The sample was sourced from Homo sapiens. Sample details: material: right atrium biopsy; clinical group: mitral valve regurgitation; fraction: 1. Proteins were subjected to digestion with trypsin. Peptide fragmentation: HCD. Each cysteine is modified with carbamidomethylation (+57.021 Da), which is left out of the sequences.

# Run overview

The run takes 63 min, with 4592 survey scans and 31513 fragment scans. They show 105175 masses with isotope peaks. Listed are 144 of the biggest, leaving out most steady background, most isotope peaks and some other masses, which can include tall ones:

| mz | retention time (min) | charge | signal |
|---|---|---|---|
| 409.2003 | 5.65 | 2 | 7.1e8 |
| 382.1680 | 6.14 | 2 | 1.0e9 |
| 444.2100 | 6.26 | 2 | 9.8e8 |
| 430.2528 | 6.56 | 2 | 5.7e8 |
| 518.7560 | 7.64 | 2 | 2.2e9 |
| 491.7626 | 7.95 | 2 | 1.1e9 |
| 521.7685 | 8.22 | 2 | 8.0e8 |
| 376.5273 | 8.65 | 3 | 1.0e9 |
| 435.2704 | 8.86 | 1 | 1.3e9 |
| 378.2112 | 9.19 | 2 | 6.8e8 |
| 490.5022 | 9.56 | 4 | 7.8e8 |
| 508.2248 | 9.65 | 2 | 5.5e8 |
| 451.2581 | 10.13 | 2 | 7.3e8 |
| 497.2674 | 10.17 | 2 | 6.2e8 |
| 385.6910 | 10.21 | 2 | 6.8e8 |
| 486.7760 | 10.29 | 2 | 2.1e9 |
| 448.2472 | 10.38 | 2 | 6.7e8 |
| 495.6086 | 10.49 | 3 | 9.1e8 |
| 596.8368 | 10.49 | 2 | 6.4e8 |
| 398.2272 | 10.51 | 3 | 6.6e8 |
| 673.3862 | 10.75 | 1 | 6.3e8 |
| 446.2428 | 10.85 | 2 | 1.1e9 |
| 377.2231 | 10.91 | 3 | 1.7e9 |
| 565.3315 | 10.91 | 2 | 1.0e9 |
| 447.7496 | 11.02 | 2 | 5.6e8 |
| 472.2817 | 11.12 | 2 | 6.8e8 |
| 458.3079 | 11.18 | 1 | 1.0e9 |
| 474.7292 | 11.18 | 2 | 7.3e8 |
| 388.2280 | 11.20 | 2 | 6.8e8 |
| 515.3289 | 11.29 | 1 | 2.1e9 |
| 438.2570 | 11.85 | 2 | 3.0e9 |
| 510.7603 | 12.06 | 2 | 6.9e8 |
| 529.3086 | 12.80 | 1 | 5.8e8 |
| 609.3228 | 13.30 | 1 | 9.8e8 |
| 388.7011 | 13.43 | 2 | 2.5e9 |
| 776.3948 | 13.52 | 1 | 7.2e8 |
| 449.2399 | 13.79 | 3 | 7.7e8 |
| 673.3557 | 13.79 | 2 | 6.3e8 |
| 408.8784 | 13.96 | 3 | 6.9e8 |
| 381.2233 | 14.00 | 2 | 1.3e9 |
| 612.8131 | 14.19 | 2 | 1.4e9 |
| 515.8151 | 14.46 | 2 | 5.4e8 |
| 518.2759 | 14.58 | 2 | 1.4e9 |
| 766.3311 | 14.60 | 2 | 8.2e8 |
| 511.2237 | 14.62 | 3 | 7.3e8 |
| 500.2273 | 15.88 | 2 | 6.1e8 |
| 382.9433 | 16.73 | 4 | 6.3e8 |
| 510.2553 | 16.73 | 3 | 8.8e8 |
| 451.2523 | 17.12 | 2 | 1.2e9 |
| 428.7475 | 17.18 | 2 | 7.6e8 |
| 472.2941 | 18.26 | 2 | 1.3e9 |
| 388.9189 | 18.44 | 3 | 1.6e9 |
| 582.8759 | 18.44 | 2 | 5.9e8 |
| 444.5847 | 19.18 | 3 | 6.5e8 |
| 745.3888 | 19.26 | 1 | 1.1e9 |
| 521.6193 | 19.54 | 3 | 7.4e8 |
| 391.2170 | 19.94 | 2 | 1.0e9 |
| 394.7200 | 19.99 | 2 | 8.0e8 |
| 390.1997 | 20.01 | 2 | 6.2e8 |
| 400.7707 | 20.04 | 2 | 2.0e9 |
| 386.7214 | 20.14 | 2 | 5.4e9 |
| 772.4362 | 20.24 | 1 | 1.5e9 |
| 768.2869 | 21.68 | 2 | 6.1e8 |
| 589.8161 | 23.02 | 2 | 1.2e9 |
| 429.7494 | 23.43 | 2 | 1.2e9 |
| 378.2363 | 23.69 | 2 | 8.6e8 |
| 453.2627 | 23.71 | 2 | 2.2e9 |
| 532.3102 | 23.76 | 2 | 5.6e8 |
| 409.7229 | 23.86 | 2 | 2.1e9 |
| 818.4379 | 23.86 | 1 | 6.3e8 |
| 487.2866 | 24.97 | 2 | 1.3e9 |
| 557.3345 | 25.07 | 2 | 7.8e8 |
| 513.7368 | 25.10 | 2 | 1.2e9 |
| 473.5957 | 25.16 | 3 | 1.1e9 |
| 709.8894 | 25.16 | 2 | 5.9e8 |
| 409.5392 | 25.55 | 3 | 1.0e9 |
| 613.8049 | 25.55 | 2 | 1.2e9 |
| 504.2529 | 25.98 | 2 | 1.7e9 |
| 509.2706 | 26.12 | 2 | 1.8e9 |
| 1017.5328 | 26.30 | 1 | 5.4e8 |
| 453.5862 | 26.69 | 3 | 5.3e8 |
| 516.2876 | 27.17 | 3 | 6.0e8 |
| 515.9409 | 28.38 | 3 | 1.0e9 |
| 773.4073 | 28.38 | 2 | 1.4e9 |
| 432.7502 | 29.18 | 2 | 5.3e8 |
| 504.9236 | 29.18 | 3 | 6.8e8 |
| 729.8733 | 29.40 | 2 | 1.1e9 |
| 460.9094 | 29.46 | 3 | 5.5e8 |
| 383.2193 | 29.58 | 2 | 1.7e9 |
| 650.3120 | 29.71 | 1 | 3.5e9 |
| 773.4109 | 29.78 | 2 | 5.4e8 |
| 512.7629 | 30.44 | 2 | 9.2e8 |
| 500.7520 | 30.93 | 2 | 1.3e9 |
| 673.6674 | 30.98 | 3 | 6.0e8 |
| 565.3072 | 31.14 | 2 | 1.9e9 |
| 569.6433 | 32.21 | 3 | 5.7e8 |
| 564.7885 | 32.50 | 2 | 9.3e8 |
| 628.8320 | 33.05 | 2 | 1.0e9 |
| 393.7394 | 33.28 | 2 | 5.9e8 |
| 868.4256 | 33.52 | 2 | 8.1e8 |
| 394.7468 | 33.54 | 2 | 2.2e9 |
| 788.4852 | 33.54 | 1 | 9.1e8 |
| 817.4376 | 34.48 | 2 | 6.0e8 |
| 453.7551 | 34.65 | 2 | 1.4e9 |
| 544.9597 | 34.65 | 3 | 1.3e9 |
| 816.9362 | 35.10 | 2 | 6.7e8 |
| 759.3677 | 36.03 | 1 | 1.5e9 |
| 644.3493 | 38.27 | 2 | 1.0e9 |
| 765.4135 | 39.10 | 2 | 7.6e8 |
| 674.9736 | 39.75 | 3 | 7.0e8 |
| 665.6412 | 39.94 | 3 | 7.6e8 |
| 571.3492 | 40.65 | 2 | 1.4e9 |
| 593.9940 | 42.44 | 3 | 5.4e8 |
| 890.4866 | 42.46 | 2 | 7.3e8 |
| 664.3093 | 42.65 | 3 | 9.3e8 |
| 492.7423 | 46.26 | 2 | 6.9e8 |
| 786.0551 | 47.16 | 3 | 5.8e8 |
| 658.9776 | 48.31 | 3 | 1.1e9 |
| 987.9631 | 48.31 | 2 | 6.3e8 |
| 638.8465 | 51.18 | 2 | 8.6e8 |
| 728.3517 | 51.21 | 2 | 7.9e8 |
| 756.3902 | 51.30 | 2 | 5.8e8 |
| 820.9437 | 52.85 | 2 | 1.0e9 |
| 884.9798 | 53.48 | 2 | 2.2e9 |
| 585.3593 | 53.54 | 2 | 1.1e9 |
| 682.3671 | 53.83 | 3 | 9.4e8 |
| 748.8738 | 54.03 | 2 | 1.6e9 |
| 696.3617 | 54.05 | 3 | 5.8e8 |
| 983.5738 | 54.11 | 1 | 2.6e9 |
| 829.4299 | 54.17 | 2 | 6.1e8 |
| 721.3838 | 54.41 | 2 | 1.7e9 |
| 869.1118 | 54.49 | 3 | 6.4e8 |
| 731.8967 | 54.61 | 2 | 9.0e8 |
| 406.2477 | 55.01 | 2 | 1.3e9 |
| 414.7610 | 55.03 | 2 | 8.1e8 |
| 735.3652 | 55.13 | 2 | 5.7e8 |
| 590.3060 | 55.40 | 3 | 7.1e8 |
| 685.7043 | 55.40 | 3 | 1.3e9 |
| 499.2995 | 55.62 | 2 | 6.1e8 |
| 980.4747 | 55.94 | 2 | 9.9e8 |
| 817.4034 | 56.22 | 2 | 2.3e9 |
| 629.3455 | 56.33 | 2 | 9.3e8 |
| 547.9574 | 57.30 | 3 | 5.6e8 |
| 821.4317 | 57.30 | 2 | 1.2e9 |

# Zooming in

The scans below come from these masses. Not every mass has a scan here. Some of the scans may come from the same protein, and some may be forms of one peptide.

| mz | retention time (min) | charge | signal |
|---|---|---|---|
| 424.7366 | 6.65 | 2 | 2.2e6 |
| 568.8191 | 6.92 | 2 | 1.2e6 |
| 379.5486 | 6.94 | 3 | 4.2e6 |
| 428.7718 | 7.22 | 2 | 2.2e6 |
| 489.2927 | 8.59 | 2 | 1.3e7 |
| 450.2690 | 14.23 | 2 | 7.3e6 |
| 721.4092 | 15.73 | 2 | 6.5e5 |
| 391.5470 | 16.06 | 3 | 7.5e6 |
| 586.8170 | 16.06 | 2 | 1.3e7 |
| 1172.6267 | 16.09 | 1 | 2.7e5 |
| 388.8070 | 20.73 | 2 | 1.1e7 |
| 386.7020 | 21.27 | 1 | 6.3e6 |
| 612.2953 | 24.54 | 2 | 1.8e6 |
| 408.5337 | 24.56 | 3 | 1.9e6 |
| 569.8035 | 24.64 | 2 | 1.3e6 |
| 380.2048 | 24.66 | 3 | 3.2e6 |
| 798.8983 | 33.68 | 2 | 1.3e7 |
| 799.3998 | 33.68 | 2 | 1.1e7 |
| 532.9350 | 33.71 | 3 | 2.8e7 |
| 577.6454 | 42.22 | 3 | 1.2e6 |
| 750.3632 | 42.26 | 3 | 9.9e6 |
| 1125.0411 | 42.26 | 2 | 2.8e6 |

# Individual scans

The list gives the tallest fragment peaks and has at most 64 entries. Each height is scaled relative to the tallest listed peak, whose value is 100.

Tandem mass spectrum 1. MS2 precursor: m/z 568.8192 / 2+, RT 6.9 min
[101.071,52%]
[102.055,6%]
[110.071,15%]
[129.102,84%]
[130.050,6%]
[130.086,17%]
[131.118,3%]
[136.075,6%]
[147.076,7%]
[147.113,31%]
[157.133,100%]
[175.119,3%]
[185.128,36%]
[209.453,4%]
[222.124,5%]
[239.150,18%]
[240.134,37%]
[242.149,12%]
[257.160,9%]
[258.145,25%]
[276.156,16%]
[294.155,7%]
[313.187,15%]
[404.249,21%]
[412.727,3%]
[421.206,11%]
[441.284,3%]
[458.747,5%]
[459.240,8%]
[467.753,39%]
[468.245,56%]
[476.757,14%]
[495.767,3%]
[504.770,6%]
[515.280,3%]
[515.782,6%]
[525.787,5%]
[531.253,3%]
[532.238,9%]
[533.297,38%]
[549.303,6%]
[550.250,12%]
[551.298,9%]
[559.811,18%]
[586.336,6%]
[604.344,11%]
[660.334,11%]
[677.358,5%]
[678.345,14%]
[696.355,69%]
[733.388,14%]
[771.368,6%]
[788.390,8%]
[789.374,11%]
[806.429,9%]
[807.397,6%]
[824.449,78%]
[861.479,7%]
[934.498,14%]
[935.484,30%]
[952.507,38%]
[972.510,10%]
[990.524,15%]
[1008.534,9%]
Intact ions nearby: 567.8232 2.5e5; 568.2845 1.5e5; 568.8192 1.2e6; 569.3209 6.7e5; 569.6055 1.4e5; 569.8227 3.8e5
Proposed peptide: ALQKYEKEK
ID confidence: 0.99
Source protein: T-complex protein 1 subunit epsilon (CCT5, P48643)
Annotation: a2 (157.13) | y1-H2O (129.10) | y6 (824.45) | y5 (696.36) | y7-NH3^2 (468.25) | imm Q (101.07) | y7-H2O^2 (467.75) | y7 (952.51) | y4 (533.30) | b2 (185.13) | y1 (147.11) | y7-NH3 (935.48) | y2-H2O (258.15) | y3 (404.25) | precursor-H2O^2 (559.81) | y1-NH3 (130.09) | y2 (276.16) | b3 (313.19) | b8 (990.52) | y7^2 (476.76) | y5-H2O (678.35) | y7-H2O (934.50) | b6 (733.39) | internal-YEKE (550.25) | internal-LQ (242.15) | b5 (604.34) | internal-KYE (421.21) | b8-H2O (972.51) | internal-QK (257.16) | b7 (861.48) | imm Y (136.08) | b5-H2O (586.34) | imm E (102.06) | internal-KYEK (549.30) | y4-H2O (515.28) | b8^2 (495.77) | b4 (441.28) | y6^2 (412.73)

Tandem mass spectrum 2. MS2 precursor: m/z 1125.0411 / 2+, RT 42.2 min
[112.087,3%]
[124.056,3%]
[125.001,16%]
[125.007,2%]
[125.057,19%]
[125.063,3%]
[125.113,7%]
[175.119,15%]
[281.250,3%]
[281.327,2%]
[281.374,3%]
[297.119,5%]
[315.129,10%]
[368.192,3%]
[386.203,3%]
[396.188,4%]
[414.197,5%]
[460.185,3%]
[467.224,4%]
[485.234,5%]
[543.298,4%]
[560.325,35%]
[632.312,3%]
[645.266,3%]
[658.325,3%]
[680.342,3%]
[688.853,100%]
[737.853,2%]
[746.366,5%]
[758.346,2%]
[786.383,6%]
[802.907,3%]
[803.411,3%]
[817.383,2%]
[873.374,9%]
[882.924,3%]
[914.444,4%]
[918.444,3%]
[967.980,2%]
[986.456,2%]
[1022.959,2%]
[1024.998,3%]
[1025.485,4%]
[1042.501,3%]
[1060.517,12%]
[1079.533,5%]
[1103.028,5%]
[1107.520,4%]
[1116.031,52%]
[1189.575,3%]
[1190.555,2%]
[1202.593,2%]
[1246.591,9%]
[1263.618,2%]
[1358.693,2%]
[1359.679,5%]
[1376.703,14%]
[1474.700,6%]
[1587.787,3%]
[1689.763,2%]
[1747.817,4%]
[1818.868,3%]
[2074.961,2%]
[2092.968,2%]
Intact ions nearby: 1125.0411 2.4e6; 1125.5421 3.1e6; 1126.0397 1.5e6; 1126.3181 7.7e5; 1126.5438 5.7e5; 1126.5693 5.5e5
Proposed peptide: EANVACLDLGFQQGADTQRR
ID confidence: 0.99
Source protein: Complement factor I (CFI, P05156)
Annotation: y12^2 (688.85) | precursor-H2O^2 (1116.03) | y4 (560.33) | y1 (175.12) | y12 (1376.70) | y19^2 (1060.52) | b3 (315.13) | b8 (873.37) | y11-NH3 (1246.59) | y13-NH3 (1474.70) | y7-NH3 (786.38) | b4 (414.20) | b3-H2O (297.12) | b5 (485.23) | y12-NH3 (1359.68) | y13^2 (746.37) | y8-NH3 (914.44) | y15-NH3 (1747.82) | b4-H2O (396.19) | b5-H2O (467.22) | y4-NH3 (543.30) | y9-NH3 (1042.50) | y12-NH3^2 (680.34) | y11^2 (632.31) | y7 (803.41) | a4 (386.20) | b6 (645.27) | y16-NH3 (1818.87) | y16^2 (918.44) | imm R-NH3 (112.09) | internal-ACLD (460.19) | y18^2 (1025.00) | y5-NH3 (658.33) | y15^2 (882.92) | y14^2 (802.91) | y10-NH3 (1189.58) | y14-NH3 (1587.79) | b16 (1689.76) | y11 (1263.62) | b9 (986.46) | y13-NH3^2 (737.85) | b11 (1190.56) | b19 (2074.96) | b7 (758.35) | y17^2 (967.98) | y12-H2O (1358.69)

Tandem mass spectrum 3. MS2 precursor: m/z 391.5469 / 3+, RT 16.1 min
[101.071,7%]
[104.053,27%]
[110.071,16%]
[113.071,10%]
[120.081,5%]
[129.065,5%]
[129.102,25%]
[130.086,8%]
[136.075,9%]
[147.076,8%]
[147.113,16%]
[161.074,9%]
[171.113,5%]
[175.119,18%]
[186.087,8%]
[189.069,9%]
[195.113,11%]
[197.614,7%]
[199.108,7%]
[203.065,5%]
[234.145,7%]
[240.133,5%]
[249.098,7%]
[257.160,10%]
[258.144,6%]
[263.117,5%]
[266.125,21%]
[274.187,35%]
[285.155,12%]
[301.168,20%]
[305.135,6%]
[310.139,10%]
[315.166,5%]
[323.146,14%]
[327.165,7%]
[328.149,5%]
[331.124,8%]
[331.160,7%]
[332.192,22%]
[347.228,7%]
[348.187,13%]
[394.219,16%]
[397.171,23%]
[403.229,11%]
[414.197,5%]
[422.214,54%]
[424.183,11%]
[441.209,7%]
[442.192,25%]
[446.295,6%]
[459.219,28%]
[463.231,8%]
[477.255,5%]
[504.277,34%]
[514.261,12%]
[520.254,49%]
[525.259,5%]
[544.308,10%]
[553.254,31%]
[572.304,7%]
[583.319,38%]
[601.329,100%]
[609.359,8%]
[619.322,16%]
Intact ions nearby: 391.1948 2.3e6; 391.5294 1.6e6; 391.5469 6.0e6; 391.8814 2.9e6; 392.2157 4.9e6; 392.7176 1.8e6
Proposed peptide: KSN[Deamidated]QIPTEVR
ID confidence: 0.90
Alternatives: KSNQ[Deamidated]IPTEVR 0.05
Source protein: FUN14 domain-containing protein 2 (FUNDC2, Q9BWH2)
Annotation, taking the likeliest candidate: y5 (601.33) | y5-H2O (583.32) | y2 (274.19) | y4 (504.28) | b4 (459.22) | b4-NH3 (442.19) | y5^2 (301.17) | y1 (175.12) | y9-NH3^2 (514.26) | y3 (403.23) | internal-PTE-H2O (310.14) | a5 (544.31) | y2-NH3 (257.16) | internal-SN[Deamidated]Q (331.12) | b3 (331.16) | b5 (572.30) | b4-H2O (441.21) | imm Q (101.07) | b2-NH3 (199.11) | internal-PTE (328.15)

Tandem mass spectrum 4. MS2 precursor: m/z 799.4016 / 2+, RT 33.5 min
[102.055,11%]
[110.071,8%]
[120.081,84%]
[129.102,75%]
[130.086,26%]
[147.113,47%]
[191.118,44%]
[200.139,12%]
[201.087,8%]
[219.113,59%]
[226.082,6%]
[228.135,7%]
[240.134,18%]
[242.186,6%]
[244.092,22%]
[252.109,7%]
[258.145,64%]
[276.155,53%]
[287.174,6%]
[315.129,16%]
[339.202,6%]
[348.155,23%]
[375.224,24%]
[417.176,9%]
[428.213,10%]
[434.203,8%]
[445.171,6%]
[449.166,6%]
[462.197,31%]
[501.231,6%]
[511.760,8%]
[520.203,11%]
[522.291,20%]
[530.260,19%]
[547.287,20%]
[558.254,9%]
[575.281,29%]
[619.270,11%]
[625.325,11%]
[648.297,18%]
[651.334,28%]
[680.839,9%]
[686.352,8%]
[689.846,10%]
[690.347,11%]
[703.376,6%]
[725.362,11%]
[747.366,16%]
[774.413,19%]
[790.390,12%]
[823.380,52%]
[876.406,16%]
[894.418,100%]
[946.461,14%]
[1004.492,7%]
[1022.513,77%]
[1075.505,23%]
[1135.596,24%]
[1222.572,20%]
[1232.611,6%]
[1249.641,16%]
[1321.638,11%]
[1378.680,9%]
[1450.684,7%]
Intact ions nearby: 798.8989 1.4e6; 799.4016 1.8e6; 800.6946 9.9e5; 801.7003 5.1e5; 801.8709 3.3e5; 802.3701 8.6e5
Proposed peptide: FAENLKAGDEFVEK isolated at M+1
ID confidence: 0.99
Source protein: Hydroxyacyl-coenzyme A dehydrogenase, mitochondrial (HADH, Q16836)
Annotation: y8 (894.42) | imm F (120.08) | y9 (1022.51) | y1-H2O (129.10) | y2-H2O (258.15) | b2 (219.11) | y2 (276.16) | y7 (823.38) | y1 (147.11) | a2 (191.12) | b4 (462.20) | b5 (575.28) | y5 (651.33) | y1-NH3 (130.09) | y3 (375.22) | y10 (1135.60) | b3 (348.16) | b10 (1075.51) | internal-EN (244.09) | a5 (547.29) | y4 (522.29) | b11 (1222.57) | b7 (774.41) | internal-AEN (315.13) | y11 (1249.64) | y8-H2O (876.41) | b9 (946.46) | internal-KA (200.14) | precursor-NH3^2 (790.39) | y13^2 (725.36) | imm E (102.06) | y11^2 (625.33) | y12^2 M+1 (690.35) | b12 (1321.64) | y12^2 (689.85) | internal-AENL (428.21) | y12-H2O^2 (680.84) | y12 (1378.68) | b5-NH3 (558.25) | internal-AE (201.09) | y9^2 (511.76) | b6-NH3 (686.35) | a4 (434.20) | internal-NL (228.14) | b13 (1450.68) | internal-EN-H2O (226.08) | internal-LK (242.19) | y11-NH3 (1232.61) | b6 (703.38) | internal-GDEF (449.17) | b4-NH3 (445.17)

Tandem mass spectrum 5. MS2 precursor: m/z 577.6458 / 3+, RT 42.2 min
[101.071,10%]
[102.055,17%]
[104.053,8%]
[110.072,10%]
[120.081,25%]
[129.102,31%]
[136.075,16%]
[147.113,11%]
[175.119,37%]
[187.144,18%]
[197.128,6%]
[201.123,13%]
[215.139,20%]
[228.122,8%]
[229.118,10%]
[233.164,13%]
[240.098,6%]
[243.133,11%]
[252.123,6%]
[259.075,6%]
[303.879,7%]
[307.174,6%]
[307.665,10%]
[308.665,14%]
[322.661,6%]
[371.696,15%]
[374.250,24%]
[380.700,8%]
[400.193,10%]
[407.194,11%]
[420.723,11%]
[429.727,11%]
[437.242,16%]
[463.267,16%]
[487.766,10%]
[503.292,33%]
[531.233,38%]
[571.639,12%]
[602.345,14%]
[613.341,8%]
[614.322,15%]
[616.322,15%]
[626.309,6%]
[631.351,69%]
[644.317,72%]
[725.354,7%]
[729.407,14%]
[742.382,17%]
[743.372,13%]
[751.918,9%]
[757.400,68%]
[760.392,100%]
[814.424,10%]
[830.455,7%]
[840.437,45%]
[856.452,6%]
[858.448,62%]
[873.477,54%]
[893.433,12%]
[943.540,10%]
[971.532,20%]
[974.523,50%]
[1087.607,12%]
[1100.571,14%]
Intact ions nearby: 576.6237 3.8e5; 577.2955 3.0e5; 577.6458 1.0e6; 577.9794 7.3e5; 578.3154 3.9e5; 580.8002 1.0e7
Proposed peptide: ERNMLLTLEQEAKR
ID confidence: 0.99
Source protein: Large ribosomal subunit protein uL29m (MRPL47, Q9HD33)
Annotation: y6 (760.39) | b5 (644.32) | y5 (631.35) | b6 (757.40) | b7 (858.45) | y7 (873.48) | y8 (974.52) | b7-H2O (840.44) | b4 (531.23) | y1 (175.12) | y4 (503.29) | y3 (374.25) | internal-LT (215.14) | b8 (971.53) | internal-LT-CO (187.14) | y6-H2O (742.38) | a1 (102.06) | y7^2 (437.24) | y5-NH3 (614.32) | y6-H2O^2 (371.70) | a5 (616.32) | b9 (1100.57) | a6 (729.41) | y6-NH3 (743.37) | precursor-H2O^3 (571.64) | y9 (1087.61) | b7-H2O^2 (420.72) | b7^2 (429.73) | internal-LE (243.13) | a8 (943.54) | imm Q (101.07) | y5-NH3^2 (307.67) | y8^2 (487.77) | b3 (400.19) | y6^2 (380.70) | y5-H2O (613.34) | imm M (104.05) | a7 (830.46) | internal-LT-H2O (197.13) | y7-NH3 (856.45) | b5^2 (322.66) | y5-H2O^2 (307.17) | b5-H2O (626.31)

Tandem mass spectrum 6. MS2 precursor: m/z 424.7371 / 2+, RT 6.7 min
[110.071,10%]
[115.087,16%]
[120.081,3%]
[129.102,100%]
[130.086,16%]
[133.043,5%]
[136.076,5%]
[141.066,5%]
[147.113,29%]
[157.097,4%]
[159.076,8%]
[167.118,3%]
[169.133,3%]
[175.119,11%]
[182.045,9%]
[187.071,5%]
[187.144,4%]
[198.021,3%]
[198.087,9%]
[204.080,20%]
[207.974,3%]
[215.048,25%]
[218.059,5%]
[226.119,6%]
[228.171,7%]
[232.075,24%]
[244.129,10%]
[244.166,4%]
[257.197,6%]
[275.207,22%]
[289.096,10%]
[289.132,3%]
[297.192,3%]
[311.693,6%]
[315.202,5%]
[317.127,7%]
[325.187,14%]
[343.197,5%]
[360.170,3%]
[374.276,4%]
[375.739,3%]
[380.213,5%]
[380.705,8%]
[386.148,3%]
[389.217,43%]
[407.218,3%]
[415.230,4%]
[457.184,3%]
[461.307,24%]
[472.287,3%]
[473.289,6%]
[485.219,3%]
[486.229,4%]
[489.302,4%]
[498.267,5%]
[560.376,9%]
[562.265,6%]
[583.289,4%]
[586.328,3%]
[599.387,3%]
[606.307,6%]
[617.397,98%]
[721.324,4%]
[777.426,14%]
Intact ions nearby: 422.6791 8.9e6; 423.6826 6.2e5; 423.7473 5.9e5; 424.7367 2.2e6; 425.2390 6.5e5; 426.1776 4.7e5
Proposed peptide: ACGVSVKK
ID confidence: 0.99
Source protein: All-trans-retinol 13,14-reductase (RETSAT, Q6NUM9)
Annotation: y1-H2O (129.10) | y6 (617.40) | y7^2 (389.22) | y1 (147.11) | b2 (232.08) | y4 (461.31) | y2 (275.21) | a2 (204.08) | y1-NH3 (130.09) | y7 (777.43) | internal-GVS (244.13) | b3 (289.10) | y5 (560.38) | y7-NH3^2 (380.71) | internal-CGV (317.13) | internal-VK (228.17) | y2-H2O (257.20) | internal-GVS-H2O (226.12) | internal-SVK (315.20) | internal-CG (218.06) | imm C(cam) (133.04) | internal-GVSV (343.20) | y7-H2O^2 (380.21) | y3 (374.28) | internal-GV (157.10) | internal-SVK-H2O (297.19) | b5-H2O (457.18) | y6-H2O (599.39)

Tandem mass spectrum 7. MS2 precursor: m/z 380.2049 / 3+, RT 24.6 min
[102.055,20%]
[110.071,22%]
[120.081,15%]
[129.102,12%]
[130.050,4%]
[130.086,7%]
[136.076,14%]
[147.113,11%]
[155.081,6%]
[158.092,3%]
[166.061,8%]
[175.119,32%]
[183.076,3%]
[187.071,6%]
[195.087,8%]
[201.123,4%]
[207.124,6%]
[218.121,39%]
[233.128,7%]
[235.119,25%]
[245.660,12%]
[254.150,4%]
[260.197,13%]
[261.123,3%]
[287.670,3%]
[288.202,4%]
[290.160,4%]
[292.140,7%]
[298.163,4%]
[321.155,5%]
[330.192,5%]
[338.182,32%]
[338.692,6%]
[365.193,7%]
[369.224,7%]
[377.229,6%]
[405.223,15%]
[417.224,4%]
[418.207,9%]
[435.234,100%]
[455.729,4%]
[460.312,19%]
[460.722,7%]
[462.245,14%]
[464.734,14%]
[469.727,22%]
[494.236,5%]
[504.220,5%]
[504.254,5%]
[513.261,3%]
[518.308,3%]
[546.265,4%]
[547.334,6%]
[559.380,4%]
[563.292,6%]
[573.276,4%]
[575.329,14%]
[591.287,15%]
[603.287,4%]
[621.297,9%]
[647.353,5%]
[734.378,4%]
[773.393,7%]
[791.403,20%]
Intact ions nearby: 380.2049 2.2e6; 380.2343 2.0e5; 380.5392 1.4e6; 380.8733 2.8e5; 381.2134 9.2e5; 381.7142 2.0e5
Proposed peptide: LPHGLGEPYR
ID confidence: 0.99
Source protein: TSC22 domain family protein 4 (TSC22D4, Q9Y3Q8)
Annotation: y3 (435.23) | y3^2 (218.12) | y2 (338.18) | y1 (175.12) | internal-PH (235.12) | imm H (110.07) | imm E (102.06) | y7 (791.40) | internal-PHGLGE (591.29) | b4 (405.22) | b6 (575.33) | imm Y (136.08) | internal-PHGLG (462.25) | y8^2 (464.73) | y5 (621.30) | y3-NH3 (418.21) | internal-HG (195.09) | internal-PHG (292.14) | y7-H2O (773.39) | internal-PY-CO (233.13) | internal-HGLG (365.19) | a4 (377.23) | internal-GE (187.07) | internal-PH-CO (207.12) | a6 (547.33) | y2-NH3 (321.16) | b3-H2O (330.19) | y9-H2O^2 (504.25) | y5-H2O (603.29) | y6 (734.38) | y3-H2O (417.22) | y8-H2O^2 (455.73) | y4-H2O (546.27) | y1-NH3 (158.09) | b5 (518.31) | y9^2 (513.26) | internal-PY (261.12)

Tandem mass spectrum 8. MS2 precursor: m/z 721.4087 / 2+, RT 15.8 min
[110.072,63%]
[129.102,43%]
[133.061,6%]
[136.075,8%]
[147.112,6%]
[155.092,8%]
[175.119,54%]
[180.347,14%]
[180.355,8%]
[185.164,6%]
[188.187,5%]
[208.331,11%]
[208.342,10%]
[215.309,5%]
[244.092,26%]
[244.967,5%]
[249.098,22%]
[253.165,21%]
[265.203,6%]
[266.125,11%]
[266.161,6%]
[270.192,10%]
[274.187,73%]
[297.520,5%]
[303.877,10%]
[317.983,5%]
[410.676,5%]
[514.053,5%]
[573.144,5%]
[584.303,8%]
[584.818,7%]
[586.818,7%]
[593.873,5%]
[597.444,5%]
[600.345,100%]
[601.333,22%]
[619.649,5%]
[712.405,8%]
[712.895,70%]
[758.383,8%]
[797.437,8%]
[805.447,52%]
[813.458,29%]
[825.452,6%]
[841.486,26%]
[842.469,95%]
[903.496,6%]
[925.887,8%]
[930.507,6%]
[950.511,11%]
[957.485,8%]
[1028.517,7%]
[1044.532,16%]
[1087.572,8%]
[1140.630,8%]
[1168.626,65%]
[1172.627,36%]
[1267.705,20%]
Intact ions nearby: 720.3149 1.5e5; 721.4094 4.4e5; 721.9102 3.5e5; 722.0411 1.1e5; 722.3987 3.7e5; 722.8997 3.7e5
Against scan 3, this peptide measures about 269.18 Da heavier. Shared peaks include that scan's y1, y2 and y5. Shifted by that mass: scan 3's b3 to 600.35 (b5 here), b5 to 841.49 (b7 here).
Proposed peptide: IRKSN[Deamidated]QIPTEVR
ID confidence: 0.99
Source protein: FUN14 domain-containing protein 2 (FUNDC2, Q9BWH2)
Annotation: b5 (600.35) | y7 (842.47) | y2 (274.19) | precursor-NH3^2 (712.90) | b10 (1168.63) | y1 (175.12) | y10 (1172.63) | internal-N[Deamidated]Q (244.09) | b7 (841.49) | y5 (601.33) | b2-NH3 (253.17) | b11 (1267.71) | y9 (1044.53) | b2 (270.19) | y5-NH3 (584.30) | precursor-H2O^2 (712.41) | a10 (1140.63) | y8 (957.49) | b10^2 (584.82) | y10^2 (586.82) | y7-NH3 (825.45)

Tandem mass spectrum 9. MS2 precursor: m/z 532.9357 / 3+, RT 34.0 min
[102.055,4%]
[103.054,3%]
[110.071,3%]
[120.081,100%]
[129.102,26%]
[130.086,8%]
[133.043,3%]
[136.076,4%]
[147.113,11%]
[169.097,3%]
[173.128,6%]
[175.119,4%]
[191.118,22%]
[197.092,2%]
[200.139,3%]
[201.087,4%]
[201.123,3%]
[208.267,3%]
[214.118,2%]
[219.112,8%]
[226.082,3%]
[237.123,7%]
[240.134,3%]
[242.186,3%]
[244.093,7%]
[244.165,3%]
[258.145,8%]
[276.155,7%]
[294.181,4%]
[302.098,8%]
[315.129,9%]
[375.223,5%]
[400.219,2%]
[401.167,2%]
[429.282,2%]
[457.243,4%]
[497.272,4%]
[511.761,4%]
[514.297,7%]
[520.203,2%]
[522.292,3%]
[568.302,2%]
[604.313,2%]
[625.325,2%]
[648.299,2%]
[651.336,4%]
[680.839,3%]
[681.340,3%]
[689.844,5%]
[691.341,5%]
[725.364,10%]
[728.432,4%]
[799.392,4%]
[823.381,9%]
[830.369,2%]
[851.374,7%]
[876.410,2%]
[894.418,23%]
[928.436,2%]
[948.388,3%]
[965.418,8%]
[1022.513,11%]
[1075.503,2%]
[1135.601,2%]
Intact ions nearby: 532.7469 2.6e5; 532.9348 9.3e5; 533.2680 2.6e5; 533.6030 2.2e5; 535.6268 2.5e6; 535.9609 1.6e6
Proposed peptide: FAENLKAGDEFVEK
ID confidence: 0.99
Source protein: Hydroxyacyl-coenzyme A dehydrogenase, mitochondrial (HADH, Q16836)
Annotation: imm F (120.08) | y1-H2O (129.10) | y8 (894.42) | a2 (191.12) | y1 (147.11) | y9 (1022.51) | y13^2 (725.36) | y7 (823.38) | internal-AEN (315.13) | b2 (219.11) | y2-H2O (258.15) | y1-NH3 (130.09) | internal-GDE (302.10) | internal-EN (244.09) | y2 (276.16) | y12^2 (689.84) | y3 (375.22) | y5 (651.34) | y9^2 (511.76) | internal-AE (201.09) | imm E (102.06) | internal-KA (200.14) | y4 (522.29) | y12-H2O^2 M+1 (681.34) | internal-EN-H2O (226.08) | internal-LK (242.19) | y12-H2O^2 (680.84) | y11^2 (625.33) | y8-H2O (876.41) | y10 (1135.60) | b10 (1075.50) | y10^2 (568.30)

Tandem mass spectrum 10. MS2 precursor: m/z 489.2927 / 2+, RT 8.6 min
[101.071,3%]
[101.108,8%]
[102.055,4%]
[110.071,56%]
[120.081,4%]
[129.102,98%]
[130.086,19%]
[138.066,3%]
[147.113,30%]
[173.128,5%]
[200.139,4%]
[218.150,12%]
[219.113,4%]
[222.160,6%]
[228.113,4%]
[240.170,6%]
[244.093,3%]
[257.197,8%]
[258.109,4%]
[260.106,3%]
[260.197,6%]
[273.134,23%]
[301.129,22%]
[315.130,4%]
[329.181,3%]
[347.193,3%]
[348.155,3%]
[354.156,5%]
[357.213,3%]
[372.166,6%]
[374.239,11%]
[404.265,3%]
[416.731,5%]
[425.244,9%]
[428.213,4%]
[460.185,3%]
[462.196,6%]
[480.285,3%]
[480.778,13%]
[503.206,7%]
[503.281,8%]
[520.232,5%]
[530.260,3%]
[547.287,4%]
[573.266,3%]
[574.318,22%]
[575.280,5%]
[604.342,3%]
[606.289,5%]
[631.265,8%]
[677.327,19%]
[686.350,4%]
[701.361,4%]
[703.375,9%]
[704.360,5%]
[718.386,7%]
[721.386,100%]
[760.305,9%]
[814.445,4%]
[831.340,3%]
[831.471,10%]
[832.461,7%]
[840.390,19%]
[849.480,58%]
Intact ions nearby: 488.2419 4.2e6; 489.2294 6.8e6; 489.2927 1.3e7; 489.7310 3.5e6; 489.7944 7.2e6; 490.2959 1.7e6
Proposed peptide: KKFAENLK
ID confidence: 0.99
Source protein: Hydroxyacyl-coenzyme A dehydrogenase, mitochondrial (HADH, Q16836)
Annotation: y6 (721.39) | y1-H2O (129.10) | y7 (849.48) | y1 (147.11) | y5 (574.32) | y1-NH3 (130.09) | precursor-NH3^2 (480.78) | y3 (374.24) | b7 (831.47) | y6-H2O (703.38) | y7^2 (425.24) | y4 (503.28) | b2 (257.20) | a1 (101.11) | b6 (718.39) | y7-NH3 (832.46) | y2 (260.20) | b2-NH3 (240.17) | internal-FAEN (462.20) | y7-NH3^2 (416.73) | y6-NH3 (704.36) | internal-AEN (315.13) | imm E (102.06) | b6-NH3 (701.36) | internal-AENL (428.21) | imm F (120.08) | b7-NH3 (814.45) | internal-FA (219.11) | b5 (604.34) | precursor-H2O^2 (480.29) | y3-NH3 (357.21) | internal-EN (244.09) | internal-FAE (348.16) | b3 (404.27)

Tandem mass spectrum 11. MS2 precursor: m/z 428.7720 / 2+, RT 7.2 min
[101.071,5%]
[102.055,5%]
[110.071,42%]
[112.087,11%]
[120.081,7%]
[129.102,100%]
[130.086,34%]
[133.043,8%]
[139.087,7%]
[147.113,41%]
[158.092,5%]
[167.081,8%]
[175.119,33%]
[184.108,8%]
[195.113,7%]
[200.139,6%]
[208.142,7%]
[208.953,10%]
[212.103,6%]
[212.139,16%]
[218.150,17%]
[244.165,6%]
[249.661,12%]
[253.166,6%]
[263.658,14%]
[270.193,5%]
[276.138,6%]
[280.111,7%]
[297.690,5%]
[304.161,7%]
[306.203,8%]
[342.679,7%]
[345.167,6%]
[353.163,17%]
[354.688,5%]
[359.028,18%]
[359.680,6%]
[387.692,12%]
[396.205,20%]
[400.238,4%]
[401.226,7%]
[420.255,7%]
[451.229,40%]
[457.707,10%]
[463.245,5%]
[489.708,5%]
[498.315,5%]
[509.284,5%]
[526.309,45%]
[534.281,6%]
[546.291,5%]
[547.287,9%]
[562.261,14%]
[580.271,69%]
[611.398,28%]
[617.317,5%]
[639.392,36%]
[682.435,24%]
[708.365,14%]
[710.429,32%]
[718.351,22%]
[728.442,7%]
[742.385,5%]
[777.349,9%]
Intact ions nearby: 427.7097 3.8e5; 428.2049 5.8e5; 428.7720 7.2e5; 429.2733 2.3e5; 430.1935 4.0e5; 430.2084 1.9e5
Proposed peptide: IRQQLAK
ID confidence: 0.90
Source protein: Exosome RNA helicase MTR4 (MTREX, P42285)
Annotation: y1-H2O (129.10) | b4 (526.31) | y1 (147.11) | b5 (639.39) | y1-NH3 (130.09) | b6 (710.43) | a5 (611.40) | a6 (682.44) | y2 (218.15) | b4^2 (263.66) | imm R-NH3 (112.09) | precursor-NH3^2 (420.26) | b2-NH3 (253.17) | y2-H2O (200.14) | imm Q (101.07) | b4-NH3 (509.28) | a4 (498.32) | b2 (270.19)

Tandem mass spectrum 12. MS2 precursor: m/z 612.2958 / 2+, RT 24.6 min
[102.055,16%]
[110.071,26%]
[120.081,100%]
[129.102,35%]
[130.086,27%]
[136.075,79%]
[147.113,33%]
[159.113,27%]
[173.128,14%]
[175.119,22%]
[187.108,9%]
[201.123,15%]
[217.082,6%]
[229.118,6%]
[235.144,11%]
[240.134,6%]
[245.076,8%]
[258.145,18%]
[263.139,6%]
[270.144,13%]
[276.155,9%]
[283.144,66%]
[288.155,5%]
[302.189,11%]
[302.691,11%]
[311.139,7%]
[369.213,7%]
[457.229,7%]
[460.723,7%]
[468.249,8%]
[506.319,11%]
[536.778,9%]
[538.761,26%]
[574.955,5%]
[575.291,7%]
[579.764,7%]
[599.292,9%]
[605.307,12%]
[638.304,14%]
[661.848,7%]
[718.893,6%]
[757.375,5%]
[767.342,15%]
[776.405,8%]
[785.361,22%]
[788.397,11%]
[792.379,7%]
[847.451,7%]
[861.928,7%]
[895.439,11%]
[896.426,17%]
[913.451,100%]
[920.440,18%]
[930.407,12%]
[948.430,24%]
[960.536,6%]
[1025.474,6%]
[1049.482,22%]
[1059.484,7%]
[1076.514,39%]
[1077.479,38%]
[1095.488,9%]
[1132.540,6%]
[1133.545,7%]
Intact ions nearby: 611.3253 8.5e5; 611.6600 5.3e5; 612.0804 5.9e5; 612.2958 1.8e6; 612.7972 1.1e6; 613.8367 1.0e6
Proposed peptide: FYGNRFYEK
ID confidence: 0.99
Source protein: Complement factor I (CFI, P05156)
Annotation: imm F (120.08) | y7 (913.45) | imm Y (136.08) | a2 (283.14) | y8 (1076.51) | b8 (1077.48) | y1-H2O (129.10) | y1 (147.11) | y1-NH3 (130.09) | y8^2 (538.76) | b7 (948.43) | a8 (1049.48) | y2-H2O (258.15) | a7 (920.44) | y7-NH3 (896.43) | imm E (102.06) | b5 (638.30) | y7-H2O (895.44) | y2 (276.16) | y7^2 (457.23) | b2 (311.14)

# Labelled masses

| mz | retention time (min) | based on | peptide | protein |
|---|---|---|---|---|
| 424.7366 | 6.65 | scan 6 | ACGVSVKK | RETSAT |
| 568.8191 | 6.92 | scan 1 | ALQKYEKEK | CCT5 |
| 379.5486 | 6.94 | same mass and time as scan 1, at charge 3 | ALQKYEKEK | CCT5 |
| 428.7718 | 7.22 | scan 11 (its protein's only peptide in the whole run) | IRQQLAK | MTREX (rests on one peptide) |
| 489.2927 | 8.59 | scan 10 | KKFAENLK | HADH |
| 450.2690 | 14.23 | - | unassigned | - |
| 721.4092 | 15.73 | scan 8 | IRKSN[Deamidated]QIPTEVR | FUNDC2 |
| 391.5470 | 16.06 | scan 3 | KSN[Deamidated]QIPTEVR (site uncertain) | FUNDC2 |
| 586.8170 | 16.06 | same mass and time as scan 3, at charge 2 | KSN[Deamidated]QIPTEVR (site uncertain) | FUNDC2 |
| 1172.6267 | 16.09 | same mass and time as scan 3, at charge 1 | KSN[Deamidated]QIPTEVR (site uncertain) | FUNDC2 |
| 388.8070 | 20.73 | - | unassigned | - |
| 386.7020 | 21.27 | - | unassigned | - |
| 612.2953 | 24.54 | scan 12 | FYGNRFYEK | CFI |
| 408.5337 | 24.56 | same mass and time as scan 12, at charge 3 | FYGNRFYEK | CFI |
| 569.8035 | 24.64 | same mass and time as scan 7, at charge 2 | LPHGLGEPYR | TSC22D4 |
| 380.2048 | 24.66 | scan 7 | LPHGLGEPYR | TSC22D4 |
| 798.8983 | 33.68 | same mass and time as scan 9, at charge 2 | FAENLKAGDEFVEK | HADH |
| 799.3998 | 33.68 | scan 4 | FAENLKAGDEFVEK isolated at M+1 | HADH |
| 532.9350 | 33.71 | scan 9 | FAENLKAGDEFVEK | HADH |
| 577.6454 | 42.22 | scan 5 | ERNMLLTLEQEAKR | MRPL47 |
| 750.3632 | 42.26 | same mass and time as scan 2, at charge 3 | EANVACLDLGFQQGADTQRR | CFI |
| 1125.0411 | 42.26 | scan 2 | EANVACLDLGFQQGADTQRR | CFI |

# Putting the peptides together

- Scans 2 and 12: 2 peptides of Complement factor I (CFI, P05156). These scans cover residues 149-168 and 498-506 of its 583 residues.
- Scans 3 and 8: 2 peptides of FUN14 domain-containing protein 2 (FUNDC2, Q9BWH2). These scans cover residues 148-159 of its 189 residues.
- Scans 4, 9 and 10: 2 peptides of Hydroxyacyl-coenzyme A dehydrogenase, mitochondrial (HADH, Q16836). These scans cover residues 80-95 of its 314 residues.